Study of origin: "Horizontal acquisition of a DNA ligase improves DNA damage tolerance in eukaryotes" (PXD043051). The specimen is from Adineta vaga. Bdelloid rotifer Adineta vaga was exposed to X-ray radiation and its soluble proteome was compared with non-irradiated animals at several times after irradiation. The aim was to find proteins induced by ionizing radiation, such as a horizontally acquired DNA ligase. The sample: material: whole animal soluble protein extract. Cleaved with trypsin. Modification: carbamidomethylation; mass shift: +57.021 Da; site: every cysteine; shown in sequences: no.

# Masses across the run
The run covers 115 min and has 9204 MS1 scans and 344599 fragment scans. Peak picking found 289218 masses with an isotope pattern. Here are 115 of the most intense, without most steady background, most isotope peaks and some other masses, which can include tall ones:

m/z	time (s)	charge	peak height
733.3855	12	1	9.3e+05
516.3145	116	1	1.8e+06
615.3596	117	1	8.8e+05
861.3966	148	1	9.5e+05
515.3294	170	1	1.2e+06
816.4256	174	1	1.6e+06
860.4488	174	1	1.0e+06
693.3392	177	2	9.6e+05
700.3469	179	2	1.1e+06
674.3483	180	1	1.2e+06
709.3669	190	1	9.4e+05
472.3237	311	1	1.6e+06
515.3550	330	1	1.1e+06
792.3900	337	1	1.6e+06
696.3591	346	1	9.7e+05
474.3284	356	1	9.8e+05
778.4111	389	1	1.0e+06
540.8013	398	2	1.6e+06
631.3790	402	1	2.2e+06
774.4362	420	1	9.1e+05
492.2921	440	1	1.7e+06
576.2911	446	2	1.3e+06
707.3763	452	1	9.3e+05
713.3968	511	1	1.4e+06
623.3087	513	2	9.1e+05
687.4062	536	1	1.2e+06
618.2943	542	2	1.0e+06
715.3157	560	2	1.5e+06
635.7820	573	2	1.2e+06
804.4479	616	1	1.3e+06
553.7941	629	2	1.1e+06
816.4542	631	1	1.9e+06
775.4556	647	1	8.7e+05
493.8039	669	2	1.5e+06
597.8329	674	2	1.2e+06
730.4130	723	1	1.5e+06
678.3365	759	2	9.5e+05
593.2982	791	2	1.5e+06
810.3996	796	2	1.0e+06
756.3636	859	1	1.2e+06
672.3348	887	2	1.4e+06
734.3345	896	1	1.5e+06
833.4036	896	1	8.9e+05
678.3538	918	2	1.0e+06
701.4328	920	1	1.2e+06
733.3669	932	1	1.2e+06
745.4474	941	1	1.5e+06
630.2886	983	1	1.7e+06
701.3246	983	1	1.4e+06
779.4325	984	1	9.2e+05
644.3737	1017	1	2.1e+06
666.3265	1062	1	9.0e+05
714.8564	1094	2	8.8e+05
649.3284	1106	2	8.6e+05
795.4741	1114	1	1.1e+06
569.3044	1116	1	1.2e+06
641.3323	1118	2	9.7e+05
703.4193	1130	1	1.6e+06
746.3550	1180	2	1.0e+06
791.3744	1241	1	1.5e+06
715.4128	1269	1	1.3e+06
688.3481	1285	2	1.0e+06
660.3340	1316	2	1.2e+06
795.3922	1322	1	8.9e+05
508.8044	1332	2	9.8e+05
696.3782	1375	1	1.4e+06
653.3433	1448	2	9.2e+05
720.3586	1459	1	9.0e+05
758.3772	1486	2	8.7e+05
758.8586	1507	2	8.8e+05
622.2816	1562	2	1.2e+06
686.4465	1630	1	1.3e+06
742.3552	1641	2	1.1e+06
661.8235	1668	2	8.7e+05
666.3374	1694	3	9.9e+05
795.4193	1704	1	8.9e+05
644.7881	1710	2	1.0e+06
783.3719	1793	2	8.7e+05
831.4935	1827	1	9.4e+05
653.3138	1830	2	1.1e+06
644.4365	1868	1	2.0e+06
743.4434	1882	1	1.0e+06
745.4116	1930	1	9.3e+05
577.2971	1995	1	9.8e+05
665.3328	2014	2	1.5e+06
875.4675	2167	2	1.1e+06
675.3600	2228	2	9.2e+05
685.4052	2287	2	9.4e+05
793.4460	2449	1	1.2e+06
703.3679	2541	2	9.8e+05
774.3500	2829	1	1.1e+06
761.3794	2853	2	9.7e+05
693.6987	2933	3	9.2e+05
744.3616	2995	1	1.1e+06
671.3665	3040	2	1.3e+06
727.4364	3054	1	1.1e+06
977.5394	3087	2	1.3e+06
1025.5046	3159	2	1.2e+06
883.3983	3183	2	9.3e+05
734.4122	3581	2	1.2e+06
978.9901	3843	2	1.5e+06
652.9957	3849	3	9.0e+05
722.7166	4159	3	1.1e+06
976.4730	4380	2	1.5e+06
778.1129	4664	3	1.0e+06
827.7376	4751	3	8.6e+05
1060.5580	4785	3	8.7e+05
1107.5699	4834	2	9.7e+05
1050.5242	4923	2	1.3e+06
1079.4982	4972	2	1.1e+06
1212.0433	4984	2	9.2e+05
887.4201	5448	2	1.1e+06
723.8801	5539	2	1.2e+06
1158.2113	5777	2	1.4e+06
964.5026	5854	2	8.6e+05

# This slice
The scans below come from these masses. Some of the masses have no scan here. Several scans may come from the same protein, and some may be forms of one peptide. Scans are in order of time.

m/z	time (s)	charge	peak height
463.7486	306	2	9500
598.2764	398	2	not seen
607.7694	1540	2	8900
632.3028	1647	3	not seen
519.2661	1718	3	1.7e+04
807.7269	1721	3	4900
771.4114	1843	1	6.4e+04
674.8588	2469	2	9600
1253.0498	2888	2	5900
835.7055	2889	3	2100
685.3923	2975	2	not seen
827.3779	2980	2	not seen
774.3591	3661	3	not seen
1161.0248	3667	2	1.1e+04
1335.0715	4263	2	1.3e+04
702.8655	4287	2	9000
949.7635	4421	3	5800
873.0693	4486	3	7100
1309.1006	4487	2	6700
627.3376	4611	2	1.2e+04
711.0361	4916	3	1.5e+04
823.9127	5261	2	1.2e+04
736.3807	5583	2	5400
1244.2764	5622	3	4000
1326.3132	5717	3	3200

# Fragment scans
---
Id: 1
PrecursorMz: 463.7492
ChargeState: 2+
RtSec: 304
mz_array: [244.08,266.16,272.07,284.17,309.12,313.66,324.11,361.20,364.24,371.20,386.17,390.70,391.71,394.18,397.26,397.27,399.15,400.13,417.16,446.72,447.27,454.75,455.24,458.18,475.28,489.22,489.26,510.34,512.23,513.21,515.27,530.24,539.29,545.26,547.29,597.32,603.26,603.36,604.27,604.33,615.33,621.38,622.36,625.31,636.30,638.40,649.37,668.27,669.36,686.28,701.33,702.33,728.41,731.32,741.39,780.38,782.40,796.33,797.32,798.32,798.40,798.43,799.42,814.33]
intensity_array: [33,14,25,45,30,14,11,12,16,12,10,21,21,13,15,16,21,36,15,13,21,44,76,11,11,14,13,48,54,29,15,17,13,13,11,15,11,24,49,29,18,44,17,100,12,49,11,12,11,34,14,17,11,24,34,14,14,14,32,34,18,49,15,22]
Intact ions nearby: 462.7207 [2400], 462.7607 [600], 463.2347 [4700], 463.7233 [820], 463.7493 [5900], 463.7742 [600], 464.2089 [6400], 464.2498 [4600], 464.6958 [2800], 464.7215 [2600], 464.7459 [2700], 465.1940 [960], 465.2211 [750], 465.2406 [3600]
Interpretation: QCQLLHK (95%)
From: Uncharacterized protein (XAT740_LOCUS14542, A0A814IRD8, Adineta ricciae)
Peak identities: {"y2-H2O": 266.16, "b2-NH3": 272.07, "y2": 284.17, "internal-LLH": 364.24, "b6++": 390.70, "y3": 397.26, "b3-H2O": 399.15, "b3-NH3": 400.13, "b3": 417.16, "parent-H2O++": 454.75, "parent-NH3++": 455.24, "y4": 510.34, "b4-H2O": 512.23, "b4-NH3": 513.21, "internal-CQLL": 515.27, "b4": 530.24, "y5-NH3": 621.38, "b5-H2O": 625.31, "y5": 638.40, "b6": 780.38, "y6": 798.43}

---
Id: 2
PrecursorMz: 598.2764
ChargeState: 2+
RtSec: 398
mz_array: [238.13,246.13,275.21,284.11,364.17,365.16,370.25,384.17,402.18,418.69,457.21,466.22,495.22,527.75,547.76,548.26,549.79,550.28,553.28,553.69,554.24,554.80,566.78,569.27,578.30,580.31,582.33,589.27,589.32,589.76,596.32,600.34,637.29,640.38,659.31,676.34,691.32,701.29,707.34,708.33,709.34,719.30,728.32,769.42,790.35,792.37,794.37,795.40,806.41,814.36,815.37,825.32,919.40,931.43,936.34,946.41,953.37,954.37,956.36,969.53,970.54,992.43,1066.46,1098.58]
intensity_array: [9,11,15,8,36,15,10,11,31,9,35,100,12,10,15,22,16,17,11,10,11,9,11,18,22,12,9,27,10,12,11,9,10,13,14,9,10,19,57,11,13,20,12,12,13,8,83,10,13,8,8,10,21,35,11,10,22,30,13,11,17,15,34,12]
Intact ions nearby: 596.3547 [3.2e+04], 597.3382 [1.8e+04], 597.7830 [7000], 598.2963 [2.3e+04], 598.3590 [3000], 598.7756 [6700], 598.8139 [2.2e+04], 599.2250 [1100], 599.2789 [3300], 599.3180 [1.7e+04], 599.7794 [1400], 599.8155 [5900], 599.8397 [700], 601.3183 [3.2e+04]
Interpretation: TYHSETLCGK (99%)
From: RBR-type E3 ubiquitin transferase (B3G3Y7, Adineta vaga)
Peak identities: {"y3": 364.17, "b3-H2O": 384.17, "b3": 402.18, "y8-H2O++": 457.21, "y8++": 466.22, "y9++": 547.76, "y5": 578.30, "parent-H2O++": 589.27, "parent-NH3++": 589.76, "b6-H2O": 701.29, "y6": 707.34, "b6": 719.30, "y7": 794.37, "b7-H2O": 814.36, "b7-H2O 13C": 815.37, "y8": 931.43, "b8": 992.43}

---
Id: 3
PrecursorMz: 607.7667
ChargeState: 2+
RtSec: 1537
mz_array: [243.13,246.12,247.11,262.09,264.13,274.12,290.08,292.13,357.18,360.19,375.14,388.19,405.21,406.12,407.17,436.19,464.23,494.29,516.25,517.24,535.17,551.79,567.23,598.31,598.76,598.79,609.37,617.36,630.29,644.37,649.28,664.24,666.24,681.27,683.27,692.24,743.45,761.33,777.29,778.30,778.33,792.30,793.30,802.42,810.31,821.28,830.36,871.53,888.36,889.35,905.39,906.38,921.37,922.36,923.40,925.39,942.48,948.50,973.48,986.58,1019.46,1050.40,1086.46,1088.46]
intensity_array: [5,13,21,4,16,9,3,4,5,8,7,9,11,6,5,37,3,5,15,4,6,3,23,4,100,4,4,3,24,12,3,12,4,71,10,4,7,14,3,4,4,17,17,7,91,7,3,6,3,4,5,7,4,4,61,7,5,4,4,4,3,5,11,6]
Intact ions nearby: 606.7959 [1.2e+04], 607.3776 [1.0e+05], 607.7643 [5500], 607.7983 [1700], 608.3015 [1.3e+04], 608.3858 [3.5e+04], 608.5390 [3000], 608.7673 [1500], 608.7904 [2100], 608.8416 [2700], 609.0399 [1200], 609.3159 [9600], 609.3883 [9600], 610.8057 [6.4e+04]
Interpretation: QYLENMCEK (99%)
From: RBR-type E3 ubiquitin transferase (B3G3Y7, Adineta vaga)
Peak identities: {"internal-LE": 243.13, "a2": 264.13, "b2-H2O": 274.12, "internal-CE": 290.08, "b2": 292.13, "internal-ENM": 375.14, "b3-NH3": 388.19, "b3": 405.21, "internal-NMC": 406.12, "y3": 436.19, "b4-H2O": 516.25, "y4": 567.23, "parent-H2O++": 598.76, "b5-H2O": 630.29, "y5-NH3": 664.24, "y5": 681.27, "b6-H2O": 761.33, "y6-H2O": 792.30, "y6-H2O 13C": 793.30, "y6": 810.31, "y7-H2O": 905.39, "y7-NH3": 906.38, "b7-H2O": 921.37, "y7": 923.40, "b8-H2O": 1050.40, "y8": 1086.46}

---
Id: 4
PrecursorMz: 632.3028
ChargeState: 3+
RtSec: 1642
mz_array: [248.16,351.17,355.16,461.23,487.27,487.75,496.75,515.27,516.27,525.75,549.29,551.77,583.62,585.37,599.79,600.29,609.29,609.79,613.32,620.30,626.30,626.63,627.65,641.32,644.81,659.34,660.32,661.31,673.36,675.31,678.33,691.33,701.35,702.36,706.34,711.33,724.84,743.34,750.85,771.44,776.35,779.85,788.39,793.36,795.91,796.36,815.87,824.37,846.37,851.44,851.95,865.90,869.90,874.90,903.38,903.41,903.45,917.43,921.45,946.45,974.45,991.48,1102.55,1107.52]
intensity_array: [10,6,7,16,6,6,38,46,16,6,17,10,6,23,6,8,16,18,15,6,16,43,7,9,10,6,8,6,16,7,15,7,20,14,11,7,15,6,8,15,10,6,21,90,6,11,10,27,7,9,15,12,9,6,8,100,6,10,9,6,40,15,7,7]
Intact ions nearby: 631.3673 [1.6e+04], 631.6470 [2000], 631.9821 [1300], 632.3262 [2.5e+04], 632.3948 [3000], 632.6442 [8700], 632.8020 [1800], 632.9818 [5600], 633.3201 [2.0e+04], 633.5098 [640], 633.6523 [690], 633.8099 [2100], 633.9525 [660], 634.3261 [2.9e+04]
Interpretation: RPFNWSDAKDETAETK (99%)
From: RBR-type E3 ubiquitin transferase (B3G3Y7, Adineta vaga)
Peak identities: {"y2": 248.16, "y8++": 461.23, "y9-H2O++": 487.75, "y9++": 496.75, "b4": 515.27, "y5": 549.29, "b9++": 551.77, "b10-H2O++": 600.29, "b10++": 609.29, "b10++ 13C": 609.79, "parent-H2O+++": 626.30, "parent-NH3+++": 626.63, "y6-H2O": 660.32, "y6-NH3": 661.31, "a5": 673.36, "y6": 678.33, "b5": 701.35, "b13-H2O++": 750.85, "b6": 788.39, "y7": 793.36, "b14-NH3++": 815.87, "b14++": 824.37, "b15-H2O++": 865.90, "y15++": 869.90, "b15++": 874.90, "b7": 903.41, "y8-H2O": 903.45, "y8": 921.45, "a8": 946.45, "b8": 974.45, "b9": 1102.55, "y10": 1107.52}
Apparently also in the isolation window: GHLGHFGPNHAADPIVTR, charge 3, m/z 632.66; its peaks: y5 585.37, b7 706.34, y7 771.44, b9 917.43

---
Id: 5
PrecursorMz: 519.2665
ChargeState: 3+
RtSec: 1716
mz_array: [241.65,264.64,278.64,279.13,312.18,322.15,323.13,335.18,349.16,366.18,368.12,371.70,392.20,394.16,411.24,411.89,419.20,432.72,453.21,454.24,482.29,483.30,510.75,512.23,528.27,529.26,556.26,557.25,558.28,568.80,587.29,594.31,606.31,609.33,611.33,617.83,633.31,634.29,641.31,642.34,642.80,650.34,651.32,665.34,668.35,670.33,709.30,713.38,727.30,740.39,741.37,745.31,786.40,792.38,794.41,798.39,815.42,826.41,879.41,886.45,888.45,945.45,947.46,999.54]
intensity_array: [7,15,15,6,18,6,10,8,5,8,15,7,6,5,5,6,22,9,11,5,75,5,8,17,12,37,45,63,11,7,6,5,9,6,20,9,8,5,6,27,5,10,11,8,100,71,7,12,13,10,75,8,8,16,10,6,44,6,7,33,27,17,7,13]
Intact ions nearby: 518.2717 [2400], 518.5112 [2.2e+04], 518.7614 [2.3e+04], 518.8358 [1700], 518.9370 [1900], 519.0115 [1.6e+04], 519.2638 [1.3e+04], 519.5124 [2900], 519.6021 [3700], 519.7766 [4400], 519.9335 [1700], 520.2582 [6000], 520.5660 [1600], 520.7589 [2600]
Interpretation: [Gln->pyro-Glu]-QPNPHLAFGEGIHR (99%)
From: Cytochrome P450 (XAT740_LOCUS22292, A0A814UK61, Adineta ricciae)
Peak identities: {"y4++": 241.65, "y2": 312.18, "b3": 323.13, "internal-NPH": 349.16, "y11+++": 411.89, "y4": 482.29, "a5": 529.26, "b5": 557.25, "y10++": 568.80, "y5": 611.33, "a6": 642.34, "y6-H2O": 650.34, "y6-NH3": 651.32, "y12-H2O++": 665.34, "y6": 668.35, "b6": 670.33, "a7": 713.38, "b7": 741.37, "y7-NH3": 798.39, "y7": 815.42, "y8": 886.45, "b8": 888.45, "b9": 945.45, "y9": 999.54}

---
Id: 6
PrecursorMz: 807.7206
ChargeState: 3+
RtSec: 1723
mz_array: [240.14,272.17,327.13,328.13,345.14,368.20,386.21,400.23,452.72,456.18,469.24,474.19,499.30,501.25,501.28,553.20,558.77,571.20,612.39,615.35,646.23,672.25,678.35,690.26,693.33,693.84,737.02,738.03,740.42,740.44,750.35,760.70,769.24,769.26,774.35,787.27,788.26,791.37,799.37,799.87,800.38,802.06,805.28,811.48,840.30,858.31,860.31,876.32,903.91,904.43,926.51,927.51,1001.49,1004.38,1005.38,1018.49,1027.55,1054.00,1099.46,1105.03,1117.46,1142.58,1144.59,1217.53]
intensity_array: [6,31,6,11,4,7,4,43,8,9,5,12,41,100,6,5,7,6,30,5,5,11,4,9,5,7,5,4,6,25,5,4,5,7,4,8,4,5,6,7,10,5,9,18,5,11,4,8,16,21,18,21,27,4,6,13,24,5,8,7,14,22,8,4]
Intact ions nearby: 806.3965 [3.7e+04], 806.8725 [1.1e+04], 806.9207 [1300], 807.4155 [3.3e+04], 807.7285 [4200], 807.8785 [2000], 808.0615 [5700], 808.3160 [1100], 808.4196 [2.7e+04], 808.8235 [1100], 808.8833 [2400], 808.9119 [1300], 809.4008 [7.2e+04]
Interpretation: AAATATKPTFVDMDPPEHTQHR (90%)
From: Cytochrome P450 (XAT740_LOCUS22292, A0A814UK61, Adineta ricciae)
Peak identities: {"b5-H2O": 368.20, "b5": 386.21, "y7++": 452.72, "b6-H2O": 469.24, "y8++": 501.25, "y9++": 558.77, "b7": 615.35, "y5": 678.35, "b16-NH3++": 799.37, "b16-NH3++ 13C": 799.87, "b16-NH3++ 13C2": 800.38, "parent-NH3+++": 802.06, "y15++": 903.91, "y7": 904.43, "y8": 1001.49, "y17++": 1018.49, "y18++": 1054.00}

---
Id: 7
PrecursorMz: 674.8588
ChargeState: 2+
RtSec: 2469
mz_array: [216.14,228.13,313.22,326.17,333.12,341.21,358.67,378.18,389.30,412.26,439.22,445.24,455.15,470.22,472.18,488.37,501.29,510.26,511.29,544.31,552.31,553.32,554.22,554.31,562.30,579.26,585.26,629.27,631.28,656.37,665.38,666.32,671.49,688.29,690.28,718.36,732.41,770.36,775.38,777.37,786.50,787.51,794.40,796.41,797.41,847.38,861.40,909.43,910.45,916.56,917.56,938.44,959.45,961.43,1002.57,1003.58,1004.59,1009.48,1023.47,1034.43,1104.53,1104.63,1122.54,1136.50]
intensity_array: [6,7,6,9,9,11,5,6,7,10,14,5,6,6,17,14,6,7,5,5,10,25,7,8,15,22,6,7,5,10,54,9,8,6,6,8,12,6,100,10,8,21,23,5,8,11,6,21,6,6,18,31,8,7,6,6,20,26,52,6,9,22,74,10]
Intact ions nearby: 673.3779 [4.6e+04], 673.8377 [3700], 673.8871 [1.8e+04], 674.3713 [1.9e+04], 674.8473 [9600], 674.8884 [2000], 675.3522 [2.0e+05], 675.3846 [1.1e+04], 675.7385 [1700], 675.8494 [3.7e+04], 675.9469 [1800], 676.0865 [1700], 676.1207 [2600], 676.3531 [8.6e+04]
Interpretation: LIVNDNQLYEK (95%)
From: RBR-type E3 ubiquitin transferase (B3G3Y7, Adineta vaga)
Peak identities: {"y3": 439.22, "internal-NDNQ": 472.18, "y4": 552.31, "y6-NH3": 777.37, "y6": 794.40, "b7": 797.41, "y7": 909.43, "y8": 1023.47, "y9-H2O": 1104.53, "y9": 1122.54}

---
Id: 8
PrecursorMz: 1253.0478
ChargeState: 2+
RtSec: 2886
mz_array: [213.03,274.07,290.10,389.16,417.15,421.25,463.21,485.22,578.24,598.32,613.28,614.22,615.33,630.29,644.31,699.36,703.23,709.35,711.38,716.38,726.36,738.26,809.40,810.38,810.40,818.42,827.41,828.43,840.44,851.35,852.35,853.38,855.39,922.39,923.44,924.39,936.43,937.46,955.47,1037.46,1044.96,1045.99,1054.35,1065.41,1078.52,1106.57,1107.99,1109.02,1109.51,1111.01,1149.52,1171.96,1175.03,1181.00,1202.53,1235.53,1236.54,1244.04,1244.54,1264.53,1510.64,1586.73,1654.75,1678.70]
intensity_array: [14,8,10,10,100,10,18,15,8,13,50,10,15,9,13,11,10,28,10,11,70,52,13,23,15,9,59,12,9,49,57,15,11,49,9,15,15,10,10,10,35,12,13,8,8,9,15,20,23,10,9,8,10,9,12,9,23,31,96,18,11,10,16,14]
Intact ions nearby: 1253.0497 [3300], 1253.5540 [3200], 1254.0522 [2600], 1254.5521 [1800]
Interpretation: CQQPVLTGNENDNLALCDQCR (99%)
From: RBR-type E3 ubiquitin transferase (B3G3Y7, Adineta vaga)
Peak identities: {"a3": 389.16, "b3": 417.15, "y3": 463.21, "y4": 578.24, "b5": 613.28, "b6": 726.36, "y5": 738.26, "b7-H2O": 809.40, "b7-NH3": 810.38, "b7": 827.41, "y6": 851.35, "y7": 922.39, "y18++": 1044.96, "y19++": 1109.02, "b10-H2O": 1109.51, "y9": 1149.52, "parent-H2O++": 1244.04, "parent-NH3++": 1244.54, "y10": 1264.53, "b15": 1654.75, "y14": 1678.70}

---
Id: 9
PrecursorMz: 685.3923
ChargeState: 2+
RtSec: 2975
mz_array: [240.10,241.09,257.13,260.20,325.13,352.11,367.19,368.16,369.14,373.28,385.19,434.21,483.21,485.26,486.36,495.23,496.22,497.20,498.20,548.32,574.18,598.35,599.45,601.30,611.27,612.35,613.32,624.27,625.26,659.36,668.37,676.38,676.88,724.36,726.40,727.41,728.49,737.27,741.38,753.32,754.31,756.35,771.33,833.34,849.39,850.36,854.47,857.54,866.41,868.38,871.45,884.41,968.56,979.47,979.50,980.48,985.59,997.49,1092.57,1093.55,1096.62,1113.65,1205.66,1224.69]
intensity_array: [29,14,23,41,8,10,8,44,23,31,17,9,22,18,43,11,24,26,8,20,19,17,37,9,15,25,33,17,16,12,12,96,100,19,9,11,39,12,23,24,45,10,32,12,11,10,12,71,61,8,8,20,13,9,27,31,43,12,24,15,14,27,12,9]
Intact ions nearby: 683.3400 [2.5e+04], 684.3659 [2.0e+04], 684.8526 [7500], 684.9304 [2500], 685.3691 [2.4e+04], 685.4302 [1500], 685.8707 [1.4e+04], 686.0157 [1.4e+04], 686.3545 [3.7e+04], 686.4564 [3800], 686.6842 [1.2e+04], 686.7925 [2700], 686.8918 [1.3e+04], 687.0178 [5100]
Interpretation: QQQQEELLILK (99%)
From: RBR-type E3 ubiquitin transferase (B3G3Y7, Adineta vaga)
Peak identities: {"b2-NH3": 240.10, "b2": 257.13, "y2": 260.20, "b3-NH3": 368.16, "y3": 373.28, "b3": 385.19, "internal-EELL": 485.26, "y4": 486.36, "b4-H2O": 495.23, "b4-NH3": 496.22, "y9-H2O++": 548.32, "y5": 599.45, "y10-H2O++": 612.35, "b5-H2O": 624.27, "b5-NH3": 625.26, "parent-H2O++": 676.38, "parent-NH3++": 676.88, "y6": 728.49, "b6-H2O": 753.32, "b6-NH3": 754.31, "b6": 771.33, "y7": 857.54, "b7-H2O": 866.41, "b7": 884.41, "y8-NH3": 968.56, "b8-H2O": 979.50, "b8-NH3": 980.48, "y8": 985.59, "b8": 997.49, "b9-H2O": 1092.57, "b9-NH3": 1093.55, "y9-NH3": 1096.62, "y9": 1113.65, "b10-H2O": 1205.66, "y10-NH3": 1224.69}

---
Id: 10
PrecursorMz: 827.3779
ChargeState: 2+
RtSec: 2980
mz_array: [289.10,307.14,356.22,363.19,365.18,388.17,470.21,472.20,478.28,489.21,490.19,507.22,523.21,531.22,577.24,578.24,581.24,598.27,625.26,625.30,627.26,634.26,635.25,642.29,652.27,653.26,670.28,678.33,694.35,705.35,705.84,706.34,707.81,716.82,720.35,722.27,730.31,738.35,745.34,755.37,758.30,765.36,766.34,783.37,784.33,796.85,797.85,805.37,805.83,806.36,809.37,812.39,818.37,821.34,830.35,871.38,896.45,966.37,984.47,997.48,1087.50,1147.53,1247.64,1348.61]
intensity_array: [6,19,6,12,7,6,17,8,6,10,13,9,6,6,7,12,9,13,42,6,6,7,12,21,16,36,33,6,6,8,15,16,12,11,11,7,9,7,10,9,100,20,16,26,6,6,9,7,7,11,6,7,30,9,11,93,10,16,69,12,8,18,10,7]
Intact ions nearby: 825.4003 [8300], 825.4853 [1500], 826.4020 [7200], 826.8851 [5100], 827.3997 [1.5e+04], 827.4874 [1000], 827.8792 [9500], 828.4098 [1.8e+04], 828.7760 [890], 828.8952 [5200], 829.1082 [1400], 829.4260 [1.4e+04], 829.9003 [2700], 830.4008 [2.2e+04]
Interpretation: FGTSNYIICQYCK (99%)
From: RBR-type E3 ubiquitin transferase (B3G3Y7, Adineta vaga)
Peak identities: {"internal-CQ": 289.10, "y2": 307.14, "y3": 470.21, "b5-H2O": 489.21, "b5-NH3": 490.19, "b5": 507.22, "y4-NH3": 581.24, "y4": 598.27, "a6": 642.29, "b6-H2O": 652.27, "b6-NH3": 653.26, "b6": 670.28, "y11-NH3++": 716.82, "y12-NH3++": 745.34, "a7": 755.37, "y5": 758.30, "b7-H2O": 765.36, "b7-NH3": 766.34, "b7": 783.37, "parent-H2O++": 818.37, "y6": 871.38, "b8": 896.45, "y7": 984.47, "y8": 1147.53, "y10": 1348.61}

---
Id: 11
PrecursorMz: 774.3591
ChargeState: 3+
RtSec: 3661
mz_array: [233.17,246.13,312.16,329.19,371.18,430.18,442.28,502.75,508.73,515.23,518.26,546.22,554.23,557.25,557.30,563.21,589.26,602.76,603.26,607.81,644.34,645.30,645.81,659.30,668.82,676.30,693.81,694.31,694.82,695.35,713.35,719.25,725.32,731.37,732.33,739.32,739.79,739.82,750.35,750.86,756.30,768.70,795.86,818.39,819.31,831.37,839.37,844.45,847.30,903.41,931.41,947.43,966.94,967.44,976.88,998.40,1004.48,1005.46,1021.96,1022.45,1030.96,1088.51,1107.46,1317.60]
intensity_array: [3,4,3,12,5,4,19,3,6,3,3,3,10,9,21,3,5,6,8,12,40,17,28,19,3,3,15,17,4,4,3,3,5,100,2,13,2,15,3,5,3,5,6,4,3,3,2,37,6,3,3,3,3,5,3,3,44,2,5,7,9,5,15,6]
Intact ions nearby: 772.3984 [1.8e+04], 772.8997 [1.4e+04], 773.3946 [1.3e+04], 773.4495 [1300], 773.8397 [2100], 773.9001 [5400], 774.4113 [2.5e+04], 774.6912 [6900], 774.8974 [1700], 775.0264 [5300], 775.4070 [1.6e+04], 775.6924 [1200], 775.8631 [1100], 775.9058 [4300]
Interpretation: FLQEYHECPICISSDIPGR (99%)
From: RBR-type E3 ubiquitin transferase (B3G3Y7, Adineta vaga)
Peak identities: {"a2": 233.17, "y3-NH3": 312.16, "y3": 329.19, "internal-CPI": 371.18, "y4": 442.28, "y9++": 502.75, "b4": 518.26, "b8++": 554.23, "y5": 557.30, "b9++": 602.76, "b9++ 13C": 603.26, "y11++": 607.81, "y6": 644.34, "b10++": 659.30, "y7-H2O": 713.35, "y7": 731.37, "b11++": 739.32, "b11++ 13C": 739.82, "parent-NH3+++": 768.70, "b12++": 795.86, "b6": 818.39, "b13++": 839.37, "y8": 844.45, "b15-H2O++": 931.41, "b7": 947.43, "y16++": 966.94, "y16++ 13C": 967.44, "y9": 1004.48, "y17-H2O++": 1021.96, "y17-NH3++": 1022.45, "y17++": 1030.96, "b8": 1107.46, "b10": 1317.60}

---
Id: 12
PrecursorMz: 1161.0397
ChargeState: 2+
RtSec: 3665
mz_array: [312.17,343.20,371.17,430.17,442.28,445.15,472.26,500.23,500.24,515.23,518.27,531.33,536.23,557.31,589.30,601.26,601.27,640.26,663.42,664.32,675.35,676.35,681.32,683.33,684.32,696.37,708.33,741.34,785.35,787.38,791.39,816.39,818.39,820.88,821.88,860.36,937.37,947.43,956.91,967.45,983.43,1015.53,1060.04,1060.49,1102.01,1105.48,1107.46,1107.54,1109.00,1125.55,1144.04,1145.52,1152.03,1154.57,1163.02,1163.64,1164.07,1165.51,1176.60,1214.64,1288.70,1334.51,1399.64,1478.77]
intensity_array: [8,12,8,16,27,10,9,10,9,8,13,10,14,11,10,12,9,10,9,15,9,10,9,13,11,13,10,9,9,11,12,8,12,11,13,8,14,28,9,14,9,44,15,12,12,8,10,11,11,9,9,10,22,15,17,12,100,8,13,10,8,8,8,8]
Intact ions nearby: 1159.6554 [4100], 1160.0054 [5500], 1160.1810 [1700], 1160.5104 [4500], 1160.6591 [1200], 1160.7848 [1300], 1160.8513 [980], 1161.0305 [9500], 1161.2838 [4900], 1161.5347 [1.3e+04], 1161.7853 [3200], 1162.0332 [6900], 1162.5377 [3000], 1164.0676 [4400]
The same neutral mass as scan 11, in a different charge state and at about the same time. Recurring here: that scan's b4, b6, b7, b8, y4 and y5.
Interpretation: FLQEYHECPICISSDIPGR (90%)
From: RBR-type E3 ubiquitin transferase (B3G3Y7, Adineta vaga)
Peak identities: {"y3-NH3": 312.17, "y4": 442.28, "b4": 518.27, "y5": 557.31, "b5": 681.32, "b6": 818.39, "y14++": 820.88, "b7": 947.43, "b8": 1107.46, "parent-H2O++": 1152.03, "y11": 1214.64}

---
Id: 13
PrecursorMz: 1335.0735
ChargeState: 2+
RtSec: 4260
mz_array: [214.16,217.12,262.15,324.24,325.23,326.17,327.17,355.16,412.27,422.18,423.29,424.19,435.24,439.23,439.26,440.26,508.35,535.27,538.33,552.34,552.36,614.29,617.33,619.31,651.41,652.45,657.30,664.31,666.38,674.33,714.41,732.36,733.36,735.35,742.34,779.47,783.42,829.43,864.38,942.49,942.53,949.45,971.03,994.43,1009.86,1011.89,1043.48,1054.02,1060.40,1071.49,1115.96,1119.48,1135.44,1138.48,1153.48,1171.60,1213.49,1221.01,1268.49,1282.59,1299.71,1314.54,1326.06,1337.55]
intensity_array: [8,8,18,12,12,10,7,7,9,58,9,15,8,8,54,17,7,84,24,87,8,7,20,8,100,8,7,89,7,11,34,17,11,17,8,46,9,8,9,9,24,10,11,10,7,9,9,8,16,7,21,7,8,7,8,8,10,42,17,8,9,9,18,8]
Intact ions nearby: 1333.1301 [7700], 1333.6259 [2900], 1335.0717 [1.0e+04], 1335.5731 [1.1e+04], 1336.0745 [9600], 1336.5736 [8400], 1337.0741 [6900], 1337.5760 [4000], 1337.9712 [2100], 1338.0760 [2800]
Interpretation: IDPLLVQYDNDDDCEEAELCSR (99%)
From: Uncharacterized protein (XAT740_LOCUS14542, A0A814IRD8, Adineta ricciae)
Peak identities: {"y2": 262.15, "b3": 326.17, "y3": 422.18, "internal-PLLV": 423.29, "b4": 439.26, "y4": 535.27, "b5": 552.34, "b6": 651.41, "y5": 664.31, "y6": 735.35, "b7": 779.47, "y7": 864.38, "b8": 942.53, "y16++": 1009.86, "y18++": 1115.96, "y9-H2O": 1135.44, "y9": 1153.48, "b10": 1171.60, "y20++": 1221.01, "y10": 1268.49, "parent-H2O++": 1326.06}

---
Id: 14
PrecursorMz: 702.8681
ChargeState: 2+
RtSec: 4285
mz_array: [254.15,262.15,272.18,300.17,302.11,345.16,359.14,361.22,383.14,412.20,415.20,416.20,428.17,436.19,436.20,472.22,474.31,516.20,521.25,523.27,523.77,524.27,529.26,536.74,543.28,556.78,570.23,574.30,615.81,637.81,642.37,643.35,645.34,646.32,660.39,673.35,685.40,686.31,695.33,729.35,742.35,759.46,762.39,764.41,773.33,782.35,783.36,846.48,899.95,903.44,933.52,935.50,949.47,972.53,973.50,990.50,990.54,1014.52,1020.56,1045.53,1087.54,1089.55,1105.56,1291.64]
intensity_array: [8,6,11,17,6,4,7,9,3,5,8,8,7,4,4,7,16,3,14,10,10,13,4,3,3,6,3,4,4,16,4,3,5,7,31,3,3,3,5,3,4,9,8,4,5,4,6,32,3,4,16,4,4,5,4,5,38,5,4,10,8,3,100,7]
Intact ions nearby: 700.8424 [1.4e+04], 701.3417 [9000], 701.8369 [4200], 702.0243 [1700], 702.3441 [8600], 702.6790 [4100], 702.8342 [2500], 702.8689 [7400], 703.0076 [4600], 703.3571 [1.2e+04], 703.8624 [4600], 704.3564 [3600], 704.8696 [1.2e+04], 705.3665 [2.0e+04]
Interpretation: IWDGSSVWLVSR (99%)
From: Cytochrome P450 (XAT740_LOCUS22292, A0A814UK61, Adineta ricciae)
Peak identities: {"y2": 262.15, "a2": 272.18, "b2": 300.17, "internal-WD": 302.11, "internal-WDG": 359.14, "y3": 361.22, "b3": 415.20, "b4": 472.22, "y4": 474.31, "y11-NH3++": 637.81, "y5-H2O": 642.37, "y5-NH3": 643.35, "y11++": 646.32, "y5": 660.39, "y6": 759.46, "y7": 846.48, "y8": 933.52, "y9-H2O": 972.53, "y9-NH3": 973.50, "y9": 990.54, "y10-H2O": 1087.54, "y10": 1105.56, "y11": 1291.64}

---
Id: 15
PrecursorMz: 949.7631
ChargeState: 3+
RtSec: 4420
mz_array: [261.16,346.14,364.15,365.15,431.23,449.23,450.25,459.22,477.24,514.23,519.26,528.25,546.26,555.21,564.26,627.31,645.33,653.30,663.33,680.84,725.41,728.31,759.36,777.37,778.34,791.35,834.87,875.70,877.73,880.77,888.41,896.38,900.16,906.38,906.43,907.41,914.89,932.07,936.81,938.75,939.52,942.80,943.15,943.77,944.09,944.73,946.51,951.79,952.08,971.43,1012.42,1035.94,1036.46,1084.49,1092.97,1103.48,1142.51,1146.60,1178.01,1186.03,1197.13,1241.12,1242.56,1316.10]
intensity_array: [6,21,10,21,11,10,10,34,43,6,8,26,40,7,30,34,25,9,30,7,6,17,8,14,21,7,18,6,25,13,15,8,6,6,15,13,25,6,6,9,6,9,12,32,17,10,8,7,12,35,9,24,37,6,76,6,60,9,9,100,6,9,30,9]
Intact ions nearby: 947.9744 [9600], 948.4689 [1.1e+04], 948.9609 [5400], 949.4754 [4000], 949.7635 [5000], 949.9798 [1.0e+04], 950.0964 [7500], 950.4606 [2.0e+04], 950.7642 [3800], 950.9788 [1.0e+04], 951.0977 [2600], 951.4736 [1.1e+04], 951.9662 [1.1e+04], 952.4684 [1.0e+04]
Interpretation: ESFLSVNELCLTNTDIDNEHDEPR (99%)
From: RBR-type E3 ubiquitin transferase (B3G3Y7, Adineta vaga)
Peak identities: {"internal-FL": 261.16, "b3-H2O": 346.14, "b3": 364.15, "a4": 449.23, "b4-H2O": 459.22, "b4": 477.24, "b5-H2O": 546.26, "b5": 564.26, "b6-H2O": 645.33, "y5": 653.30, "b6": 663.33, "b7-H2O": 759.36, "b7": 777.37, "y13++": 778.34, "y14++": 834.87, "y22+++": 877.73, "b8-H2O": 888.41, "y7": 896.38, "y15-NH3++": 906.38, "b8": 906.43, "y15++": 914.89, "parent-H2O+++": 943.77, "parent-NH3+++": 944.09, "y16++": 971.43, "y17++": 1035.94, "y17++ 13C": 1036.46, "y18++": 1092.97, "y19++": 1142.51, "y20++": 1186.03, "y21++": 1242.56, "y22++": 1316.10}

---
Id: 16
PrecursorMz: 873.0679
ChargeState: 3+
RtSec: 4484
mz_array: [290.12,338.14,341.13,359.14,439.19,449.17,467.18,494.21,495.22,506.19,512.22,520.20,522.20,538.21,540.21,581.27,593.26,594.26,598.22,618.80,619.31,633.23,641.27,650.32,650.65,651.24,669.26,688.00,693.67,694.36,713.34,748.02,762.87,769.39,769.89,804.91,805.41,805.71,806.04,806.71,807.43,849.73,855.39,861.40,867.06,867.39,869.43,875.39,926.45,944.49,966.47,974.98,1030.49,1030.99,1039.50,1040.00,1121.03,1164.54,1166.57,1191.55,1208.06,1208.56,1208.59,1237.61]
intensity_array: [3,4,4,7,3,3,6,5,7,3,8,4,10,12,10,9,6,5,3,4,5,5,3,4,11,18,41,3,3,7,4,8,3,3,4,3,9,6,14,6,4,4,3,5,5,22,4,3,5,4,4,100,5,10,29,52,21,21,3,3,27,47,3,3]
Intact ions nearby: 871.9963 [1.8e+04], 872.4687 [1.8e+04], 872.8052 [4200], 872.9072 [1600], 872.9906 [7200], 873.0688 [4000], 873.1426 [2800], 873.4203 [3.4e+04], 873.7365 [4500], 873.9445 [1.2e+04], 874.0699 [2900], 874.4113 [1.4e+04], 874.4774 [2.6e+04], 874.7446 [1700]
Interpretation: AMSSYEPDQATSIYEHLIEYNR (99%)
From: RBR-type E3 ubiquitin transferase (B3G3Y7, Adineta vaga)
Peak identities: {"b3": 290.12, "internal-SSY": 338.14, "b4-H2O": 359.14, "internal-SSYE": 467.18, "a5": 512.22, "b5-H2O": 522.20, "b5": 540.21, "y4": 581.27, "y9++": 618.80, "y9++ 13C": 619.31, "b6-H2O": 651.24, "b6": 669.26, "y5": 694.36, "y12++": 769.39, "y12++ 13C": 769.89, "y13++": 804.91, "y20+++": 805.71, "y20+++ 13C": 806.04, "y6": 807.43, "parent-H2O+++": 867.06, "parent-NH3+++": 867.39, "y15++": 926.45, "y7": 944.49, "y16-NH3++": 966.47, "y16++": 974.98, "y17-H2O++": 1030.49, "y17-NH3++": 1030.99, "y17++": 1039.50, "y17++ 13C": 1040.00, "y18++": 1121.03, "y19++": 1164.54, "y20++": 1208.06, "y20++ 13C": 1208.56}

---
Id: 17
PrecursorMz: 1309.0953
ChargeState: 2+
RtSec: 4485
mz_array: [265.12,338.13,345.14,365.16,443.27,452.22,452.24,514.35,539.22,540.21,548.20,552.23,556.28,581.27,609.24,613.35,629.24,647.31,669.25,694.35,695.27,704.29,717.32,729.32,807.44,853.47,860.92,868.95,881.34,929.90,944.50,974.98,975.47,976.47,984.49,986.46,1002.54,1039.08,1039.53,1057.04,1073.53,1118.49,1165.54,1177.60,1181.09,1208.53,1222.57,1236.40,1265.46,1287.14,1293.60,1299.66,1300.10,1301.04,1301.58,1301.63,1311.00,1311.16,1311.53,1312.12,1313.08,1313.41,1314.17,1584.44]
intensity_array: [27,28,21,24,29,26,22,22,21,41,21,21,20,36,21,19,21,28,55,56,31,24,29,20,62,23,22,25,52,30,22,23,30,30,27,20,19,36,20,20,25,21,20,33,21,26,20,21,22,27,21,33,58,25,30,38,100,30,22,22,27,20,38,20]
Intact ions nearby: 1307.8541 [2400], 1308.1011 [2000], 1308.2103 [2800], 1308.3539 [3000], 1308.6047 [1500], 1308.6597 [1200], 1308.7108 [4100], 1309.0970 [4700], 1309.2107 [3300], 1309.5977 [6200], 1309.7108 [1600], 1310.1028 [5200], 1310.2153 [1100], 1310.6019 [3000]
The same neutral mass as scan 16, in a different charge state and at about the same time. Recurring here: scan 16's b5, b6, y4, y5, y6, y7 and y16++.
Interpretation: AMSSYEPDQATSIYEHLIEYNR (90%)
From: RBR-type E3 ubiquitin transferase (B3G3Y7, Adineta vaga)
Peak identities: {"internal-SSY": 338.13, "y3": 452.22, "b5": 540.21, "y4": 581.27, "b6": 669.25, "y5": 694.35, "y6": 807.44, "y14++": 868.95, "b8": 881.34, "y7": 944.50, "y16++": 974.98, "y16++ 13C": 975.47, "y8": 1073.53, "parent-H2O++": 1300.10}

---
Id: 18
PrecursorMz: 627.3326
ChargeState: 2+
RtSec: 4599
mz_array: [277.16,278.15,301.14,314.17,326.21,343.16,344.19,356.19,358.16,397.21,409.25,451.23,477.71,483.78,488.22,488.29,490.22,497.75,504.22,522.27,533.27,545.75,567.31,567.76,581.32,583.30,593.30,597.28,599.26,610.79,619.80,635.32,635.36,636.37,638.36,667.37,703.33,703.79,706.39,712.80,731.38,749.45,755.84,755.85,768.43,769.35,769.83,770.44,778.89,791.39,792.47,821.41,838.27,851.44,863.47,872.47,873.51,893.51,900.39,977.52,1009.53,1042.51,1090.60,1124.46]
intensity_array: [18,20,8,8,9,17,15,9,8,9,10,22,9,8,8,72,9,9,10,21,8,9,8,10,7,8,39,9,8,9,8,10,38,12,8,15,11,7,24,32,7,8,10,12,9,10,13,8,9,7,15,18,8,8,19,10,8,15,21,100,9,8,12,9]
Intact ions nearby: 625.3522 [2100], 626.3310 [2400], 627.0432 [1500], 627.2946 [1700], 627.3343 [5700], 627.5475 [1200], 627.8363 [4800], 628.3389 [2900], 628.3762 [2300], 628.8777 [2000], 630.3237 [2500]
Interpretation: YLNDIFPIMK (99%)
From: Importin-13 (EDS130_LOCUS3296, A0A813QNH1, Adineta ricciae)
Peak identities: {"b2": 277.16, "y2": 278.15, "internal-LND": 343.16, "b4-H2O": 488.22, "y4": 488.29, "y5": 635.36, "y7": 863.47, "y8": 977.52, "y9": 1090.60}
Apparently also in the isolation window: YHIDCTHPVEDGIFDLAAFER, charge 4, m/z 627.04; its peaks: y3 451.23, y4 522.27, y5 593.30, y6 706.39, y7 821.41

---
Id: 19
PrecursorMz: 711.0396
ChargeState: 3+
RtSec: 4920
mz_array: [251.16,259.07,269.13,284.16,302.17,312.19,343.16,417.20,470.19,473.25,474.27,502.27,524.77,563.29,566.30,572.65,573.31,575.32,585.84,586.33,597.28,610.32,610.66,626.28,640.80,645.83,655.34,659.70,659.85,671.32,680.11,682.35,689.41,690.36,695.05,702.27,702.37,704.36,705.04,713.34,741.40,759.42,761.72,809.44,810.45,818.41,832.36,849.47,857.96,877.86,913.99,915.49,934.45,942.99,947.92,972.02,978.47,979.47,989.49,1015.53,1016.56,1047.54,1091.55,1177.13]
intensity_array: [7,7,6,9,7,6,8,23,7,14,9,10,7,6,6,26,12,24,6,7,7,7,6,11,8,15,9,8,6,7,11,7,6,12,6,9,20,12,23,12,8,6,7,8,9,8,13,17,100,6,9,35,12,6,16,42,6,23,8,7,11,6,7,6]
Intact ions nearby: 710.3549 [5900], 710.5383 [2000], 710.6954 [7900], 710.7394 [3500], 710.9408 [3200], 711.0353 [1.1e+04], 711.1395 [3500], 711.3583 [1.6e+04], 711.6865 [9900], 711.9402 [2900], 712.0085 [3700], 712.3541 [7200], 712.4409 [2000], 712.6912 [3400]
Interpretation: not identified

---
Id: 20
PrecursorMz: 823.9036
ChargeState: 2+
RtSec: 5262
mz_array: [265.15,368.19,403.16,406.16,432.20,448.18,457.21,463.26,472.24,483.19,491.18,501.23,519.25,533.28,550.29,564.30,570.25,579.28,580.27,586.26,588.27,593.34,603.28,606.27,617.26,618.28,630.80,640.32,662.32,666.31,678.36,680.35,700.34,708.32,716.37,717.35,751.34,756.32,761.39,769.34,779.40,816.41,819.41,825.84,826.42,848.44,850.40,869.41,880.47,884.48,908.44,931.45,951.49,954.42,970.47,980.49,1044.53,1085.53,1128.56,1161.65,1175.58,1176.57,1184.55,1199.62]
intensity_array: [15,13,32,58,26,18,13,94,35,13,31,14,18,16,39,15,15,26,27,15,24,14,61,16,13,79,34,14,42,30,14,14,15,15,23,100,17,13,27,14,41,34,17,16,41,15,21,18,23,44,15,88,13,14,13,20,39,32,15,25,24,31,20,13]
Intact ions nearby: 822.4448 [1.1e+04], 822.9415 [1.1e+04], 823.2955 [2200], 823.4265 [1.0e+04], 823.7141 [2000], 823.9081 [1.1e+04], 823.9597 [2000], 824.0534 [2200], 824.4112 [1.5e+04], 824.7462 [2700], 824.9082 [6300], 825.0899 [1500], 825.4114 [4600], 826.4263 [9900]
Interpretation: TLEQMLDVVWCPR (99%)
From: RBR-type E3 ubiquitin transferase (B3G3Y7, Adineta vaga)
Peak identities: {"y3": 432.20, "b4": 472.24, "y9-H2O++": 579.28, "b5-NH3": 586.26, "b5": 603.28, "y4": 618.28, "y5-NH3": 700.34, "y11-NH3++": 708.32, "b6": 716.37, "y5": 717.35, "y6": 816.41, "y7": 931.45, "y8": 1044.53, "y9": 1175.58, "y9 13C": 1176.57}

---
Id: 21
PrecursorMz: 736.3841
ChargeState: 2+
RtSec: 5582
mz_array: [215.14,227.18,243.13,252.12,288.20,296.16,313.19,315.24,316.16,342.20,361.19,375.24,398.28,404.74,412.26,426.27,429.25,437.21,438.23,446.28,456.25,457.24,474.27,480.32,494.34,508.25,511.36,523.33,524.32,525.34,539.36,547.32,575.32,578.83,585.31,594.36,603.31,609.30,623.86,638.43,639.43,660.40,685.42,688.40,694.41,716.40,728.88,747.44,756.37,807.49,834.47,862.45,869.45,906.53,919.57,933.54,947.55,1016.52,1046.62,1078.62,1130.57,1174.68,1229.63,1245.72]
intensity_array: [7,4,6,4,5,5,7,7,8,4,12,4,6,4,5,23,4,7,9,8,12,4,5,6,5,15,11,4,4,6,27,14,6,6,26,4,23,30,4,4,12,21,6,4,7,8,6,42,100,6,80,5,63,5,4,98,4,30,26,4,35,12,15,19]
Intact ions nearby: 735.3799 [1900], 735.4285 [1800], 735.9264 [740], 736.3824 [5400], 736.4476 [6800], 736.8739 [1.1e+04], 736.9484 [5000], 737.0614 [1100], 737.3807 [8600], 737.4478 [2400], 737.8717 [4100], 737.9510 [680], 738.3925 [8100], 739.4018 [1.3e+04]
Interpretation: EIVNFIFTAFDR (99%)
From: EF-hand domain-containing protein (EDS130_LOCUS9614, A0A813ZBA2, Adineta ricciae)
Peak identities: {"a2": 215.14, "b2": 243.13, "b3": 342.20, "internal-VNF": 361.19, "y3": 437.21, "b4-H2O": 438.23, "b4": 456.25, "internal-IVNF": 474.27, "y4": 508.25, "a5": 575.32, "b5-H2O": 585.31, "b5": 603.31, "y5": 609.30, "a6": 688.40, "b6": 716.40, "y6": 756.37, "y7": 869.45, "y8": 1016.52, "y9": 1130.57, "y10": 1229.63}

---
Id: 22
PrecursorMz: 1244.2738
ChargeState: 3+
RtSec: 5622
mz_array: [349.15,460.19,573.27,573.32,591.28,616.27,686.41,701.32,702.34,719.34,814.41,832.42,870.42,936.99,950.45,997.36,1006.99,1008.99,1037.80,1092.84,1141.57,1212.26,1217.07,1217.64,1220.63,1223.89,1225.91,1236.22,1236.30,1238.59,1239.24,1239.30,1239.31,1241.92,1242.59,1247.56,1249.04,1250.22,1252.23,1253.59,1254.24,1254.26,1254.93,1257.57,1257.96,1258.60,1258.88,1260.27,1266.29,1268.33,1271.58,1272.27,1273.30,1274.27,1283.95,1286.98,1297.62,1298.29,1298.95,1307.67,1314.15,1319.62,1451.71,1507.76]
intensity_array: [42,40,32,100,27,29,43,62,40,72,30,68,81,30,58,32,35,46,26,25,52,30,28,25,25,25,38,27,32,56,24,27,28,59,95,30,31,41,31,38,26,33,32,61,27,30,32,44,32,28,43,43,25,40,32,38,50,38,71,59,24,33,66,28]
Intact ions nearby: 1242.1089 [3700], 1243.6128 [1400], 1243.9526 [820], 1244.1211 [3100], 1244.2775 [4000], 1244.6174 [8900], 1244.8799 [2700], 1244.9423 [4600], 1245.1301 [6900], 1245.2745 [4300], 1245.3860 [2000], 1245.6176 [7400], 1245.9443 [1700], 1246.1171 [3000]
Interpretation: EYGQLQINTGSVEWLLCPHSECQLAMLPSEIK (90%)
From: RBR-type E3 ubiquitin transferase (B3G3Y7, Adineta vaga)
Peak identities: {"internal-YGQ": 349.15, "b4-H2O": 460.19, "b5-H2O": 573.27, "y5": 573.32, "b5": 591.28, "y6": 686.41, "b6-H2O": 701.32, "b6": 719.34, "b7-H2O": 814.41, "b7": 832.42, "y15++": 870.42, "y16++": 950.45, "y17++": 1006.99, "parent-NH3+++": 1238.59, "y22++": 1314.15}

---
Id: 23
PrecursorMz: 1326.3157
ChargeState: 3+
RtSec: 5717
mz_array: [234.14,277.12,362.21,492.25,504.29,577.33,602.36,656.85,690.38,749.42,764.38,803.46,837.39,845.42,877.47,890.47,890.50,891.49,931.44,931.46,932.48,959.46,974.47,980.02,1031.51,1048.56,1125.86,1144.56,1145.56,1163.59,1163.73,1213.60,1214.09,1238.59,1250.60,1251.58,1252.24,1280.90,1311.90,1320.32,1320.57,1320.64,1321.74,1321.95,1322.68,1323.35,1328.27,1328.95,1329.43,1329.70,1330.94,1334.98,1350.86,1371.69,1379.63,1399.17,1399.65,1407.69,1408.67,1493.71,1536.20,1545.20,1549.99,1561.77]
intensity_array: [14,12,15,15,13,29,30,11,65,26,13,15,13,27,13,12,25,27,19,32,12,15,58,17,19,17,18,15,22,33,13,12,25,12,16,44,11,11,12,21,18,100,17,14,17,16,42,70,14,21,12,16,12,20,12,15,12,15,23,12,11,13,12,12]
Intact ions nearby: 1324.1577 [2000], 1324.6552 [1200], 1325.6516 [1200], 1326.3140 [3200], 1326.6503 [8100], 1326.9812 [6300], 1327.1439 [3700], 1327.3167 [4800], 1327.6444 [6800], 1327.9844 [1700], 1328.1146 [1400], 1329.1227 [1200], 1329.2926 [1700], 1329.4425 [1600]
Interpretation: ILFEVFQNDMSQVHDLLSNGPNTDVDSASLNTLQSK (90%)
From: RBR-type E3 ubiquitin transferase (B3G3Y7, Adineta vaga)
Peak identities: {"y2": 234.14, "internal-FE": 277.12, "y3": 362.21, "b5": 602.36, "y6": 690.38, "b6": 749.42, "y7": 803.46, "y16++": 845.42, "b7": 877.47, "y8": 890.50, "y19++": 974.47, "y10": 1048.56, "b20++": 1144.56, "y11-H2O": 1145.56, "y11": 1163.59, "y23++": 1213.60, "y23++ 13C": 1214.09, "parent-H2O+++": 1320.32, "parent-NH3+++": 1320.64, "b25-NH3++": 1399.17, "b25++": 1407.69, "y28++": 1493.71}

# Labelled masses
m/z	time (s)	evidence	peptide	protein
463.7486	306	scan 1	QCQLLHK	Uncharacterized protein (A0A814IRD8)
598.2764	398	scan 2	TYHSETLCGK	RBR-type E3 ubiquitin transferase (B3G3Y7)
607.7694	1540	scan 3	QYLENMCEK	RBR-type E3 ubiquitin transferase (B3G3Y7)
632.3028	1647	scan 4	RPFNWSDAKDETAETK	RBR-type E3 ubiquitin transferase (B3G3Y7)
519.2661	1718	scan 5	[Gln->pyro-Glu]-QPNPHLAFGEGIHR	Cytochrome P450 (A0A814UK61)
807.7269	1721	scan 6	AAATATKPTFVDMDPPEHTQHR	Cytochrome P450 (A0A814UK61)
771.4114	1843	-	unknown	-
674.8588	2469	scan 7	LIVNDNQLYEK	RBR-type E3 ubiquitin transferase (B3G3Y7)
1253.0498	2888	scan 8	CQQPVLTGNENDNLALCDQCR	RBR-type E3 ubiquitin transferase (B3G3Y7)
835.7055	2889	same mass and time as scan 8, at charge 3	CQQPVLTGNENDNLALCDQCR	RBR-type E3 ubiquitin transferase (B3G3Y7)
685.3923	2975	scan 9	QQQQEELLILK	RBR-type E3 ubiquitin transferase (B3G3Y7)
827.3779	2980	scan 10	FGTSNYIICQYCK	RBR-type E3 ubiquitin transferase (B3G3Y7)
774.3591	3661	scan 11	FLQEYHECPICISSDIPGR	RBR-type E3 ubiquitin transferase (B3G3Y7)
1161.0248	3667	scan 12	FLQEYHECPICISSDIPGR	RBR-type E3 ubiquitin transferase (B3G3Y7)
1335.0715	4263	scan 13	IDPLLVQYDNDDDCEEAELCSR	Uncharacterized protein (A0A814IRD8)
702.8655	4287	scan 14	IWDGSSVWLVSR	Cytochrome P450 (A0A814UK61)
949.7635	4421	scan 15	ESFLSVNELCLTNTDIDNEHDEPR	RBR-type E3 ubiquitin transferase (B3G3Y7)
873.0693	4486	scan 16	AMSSYEPDQATSIYEHLIEYNR	RBR-type E3 ubiquitin transferase (B3G3Y7)
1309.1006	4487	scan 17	AMSSYEPDQATSIYEHLIEYNR	RBR-type E3 ubiquitin transferase (B3G3Y7)
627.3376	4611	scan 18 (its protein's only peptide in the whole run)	YLNDIFPIMK	Importin-13 (A0A813QNH1) (rests on one peptide)
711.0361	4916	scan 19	unknown	-
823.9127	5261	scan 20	TLEQMLDVVWCPR	RBR-type E3 ubiquitin transferase (B3G3Y7)
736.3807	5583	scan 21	EIVNFIFTAFDR	EF-hand domain-containing protein (A0A813ZBA2)
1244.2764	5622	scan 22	EYGQLQINTGSVEWLLCPHSECQLAMLPSEIK	RBR-type E3 ubiquitin transferase (B3G3Y7)
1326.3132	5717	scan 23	ILFEVFQNDMSQVHDLLSNGPNTDVDSASLNTLQSK	RBR-type E3 ubiquitin transferase (B3G3Y7)

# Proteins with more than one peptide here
- Scans 1 and 13: 2 peptides of Uncharacterized protein (XAT740_LOCUS14542, A0A814IRD8, Adineta ricciae). These scans cover residues 92-113 and 216-222 of its 850 residues.
- Scans 2, 3, 4, 7, 8, 9, 10, 11, 12, 15, 16, 17, 20, 22 and 23: 13 peptides of RBR-type E3 ubiquitin transferase (B3G3Y7, Adineta vaga). These scans cover residues 24-34, 113-121, 144-189, 196-214, 233-275, 284-317, 327-336, 409-460 and 488-500 of its 528 residues.
- Scans 5, 6 and 14: 3 peptides of Cytochrome P450 (XAT740_LOCUS22292, A0A814UK61, Adineta ricciae). These scans cover residues 27-38, 69-90 and 324-337 of its 390 residues.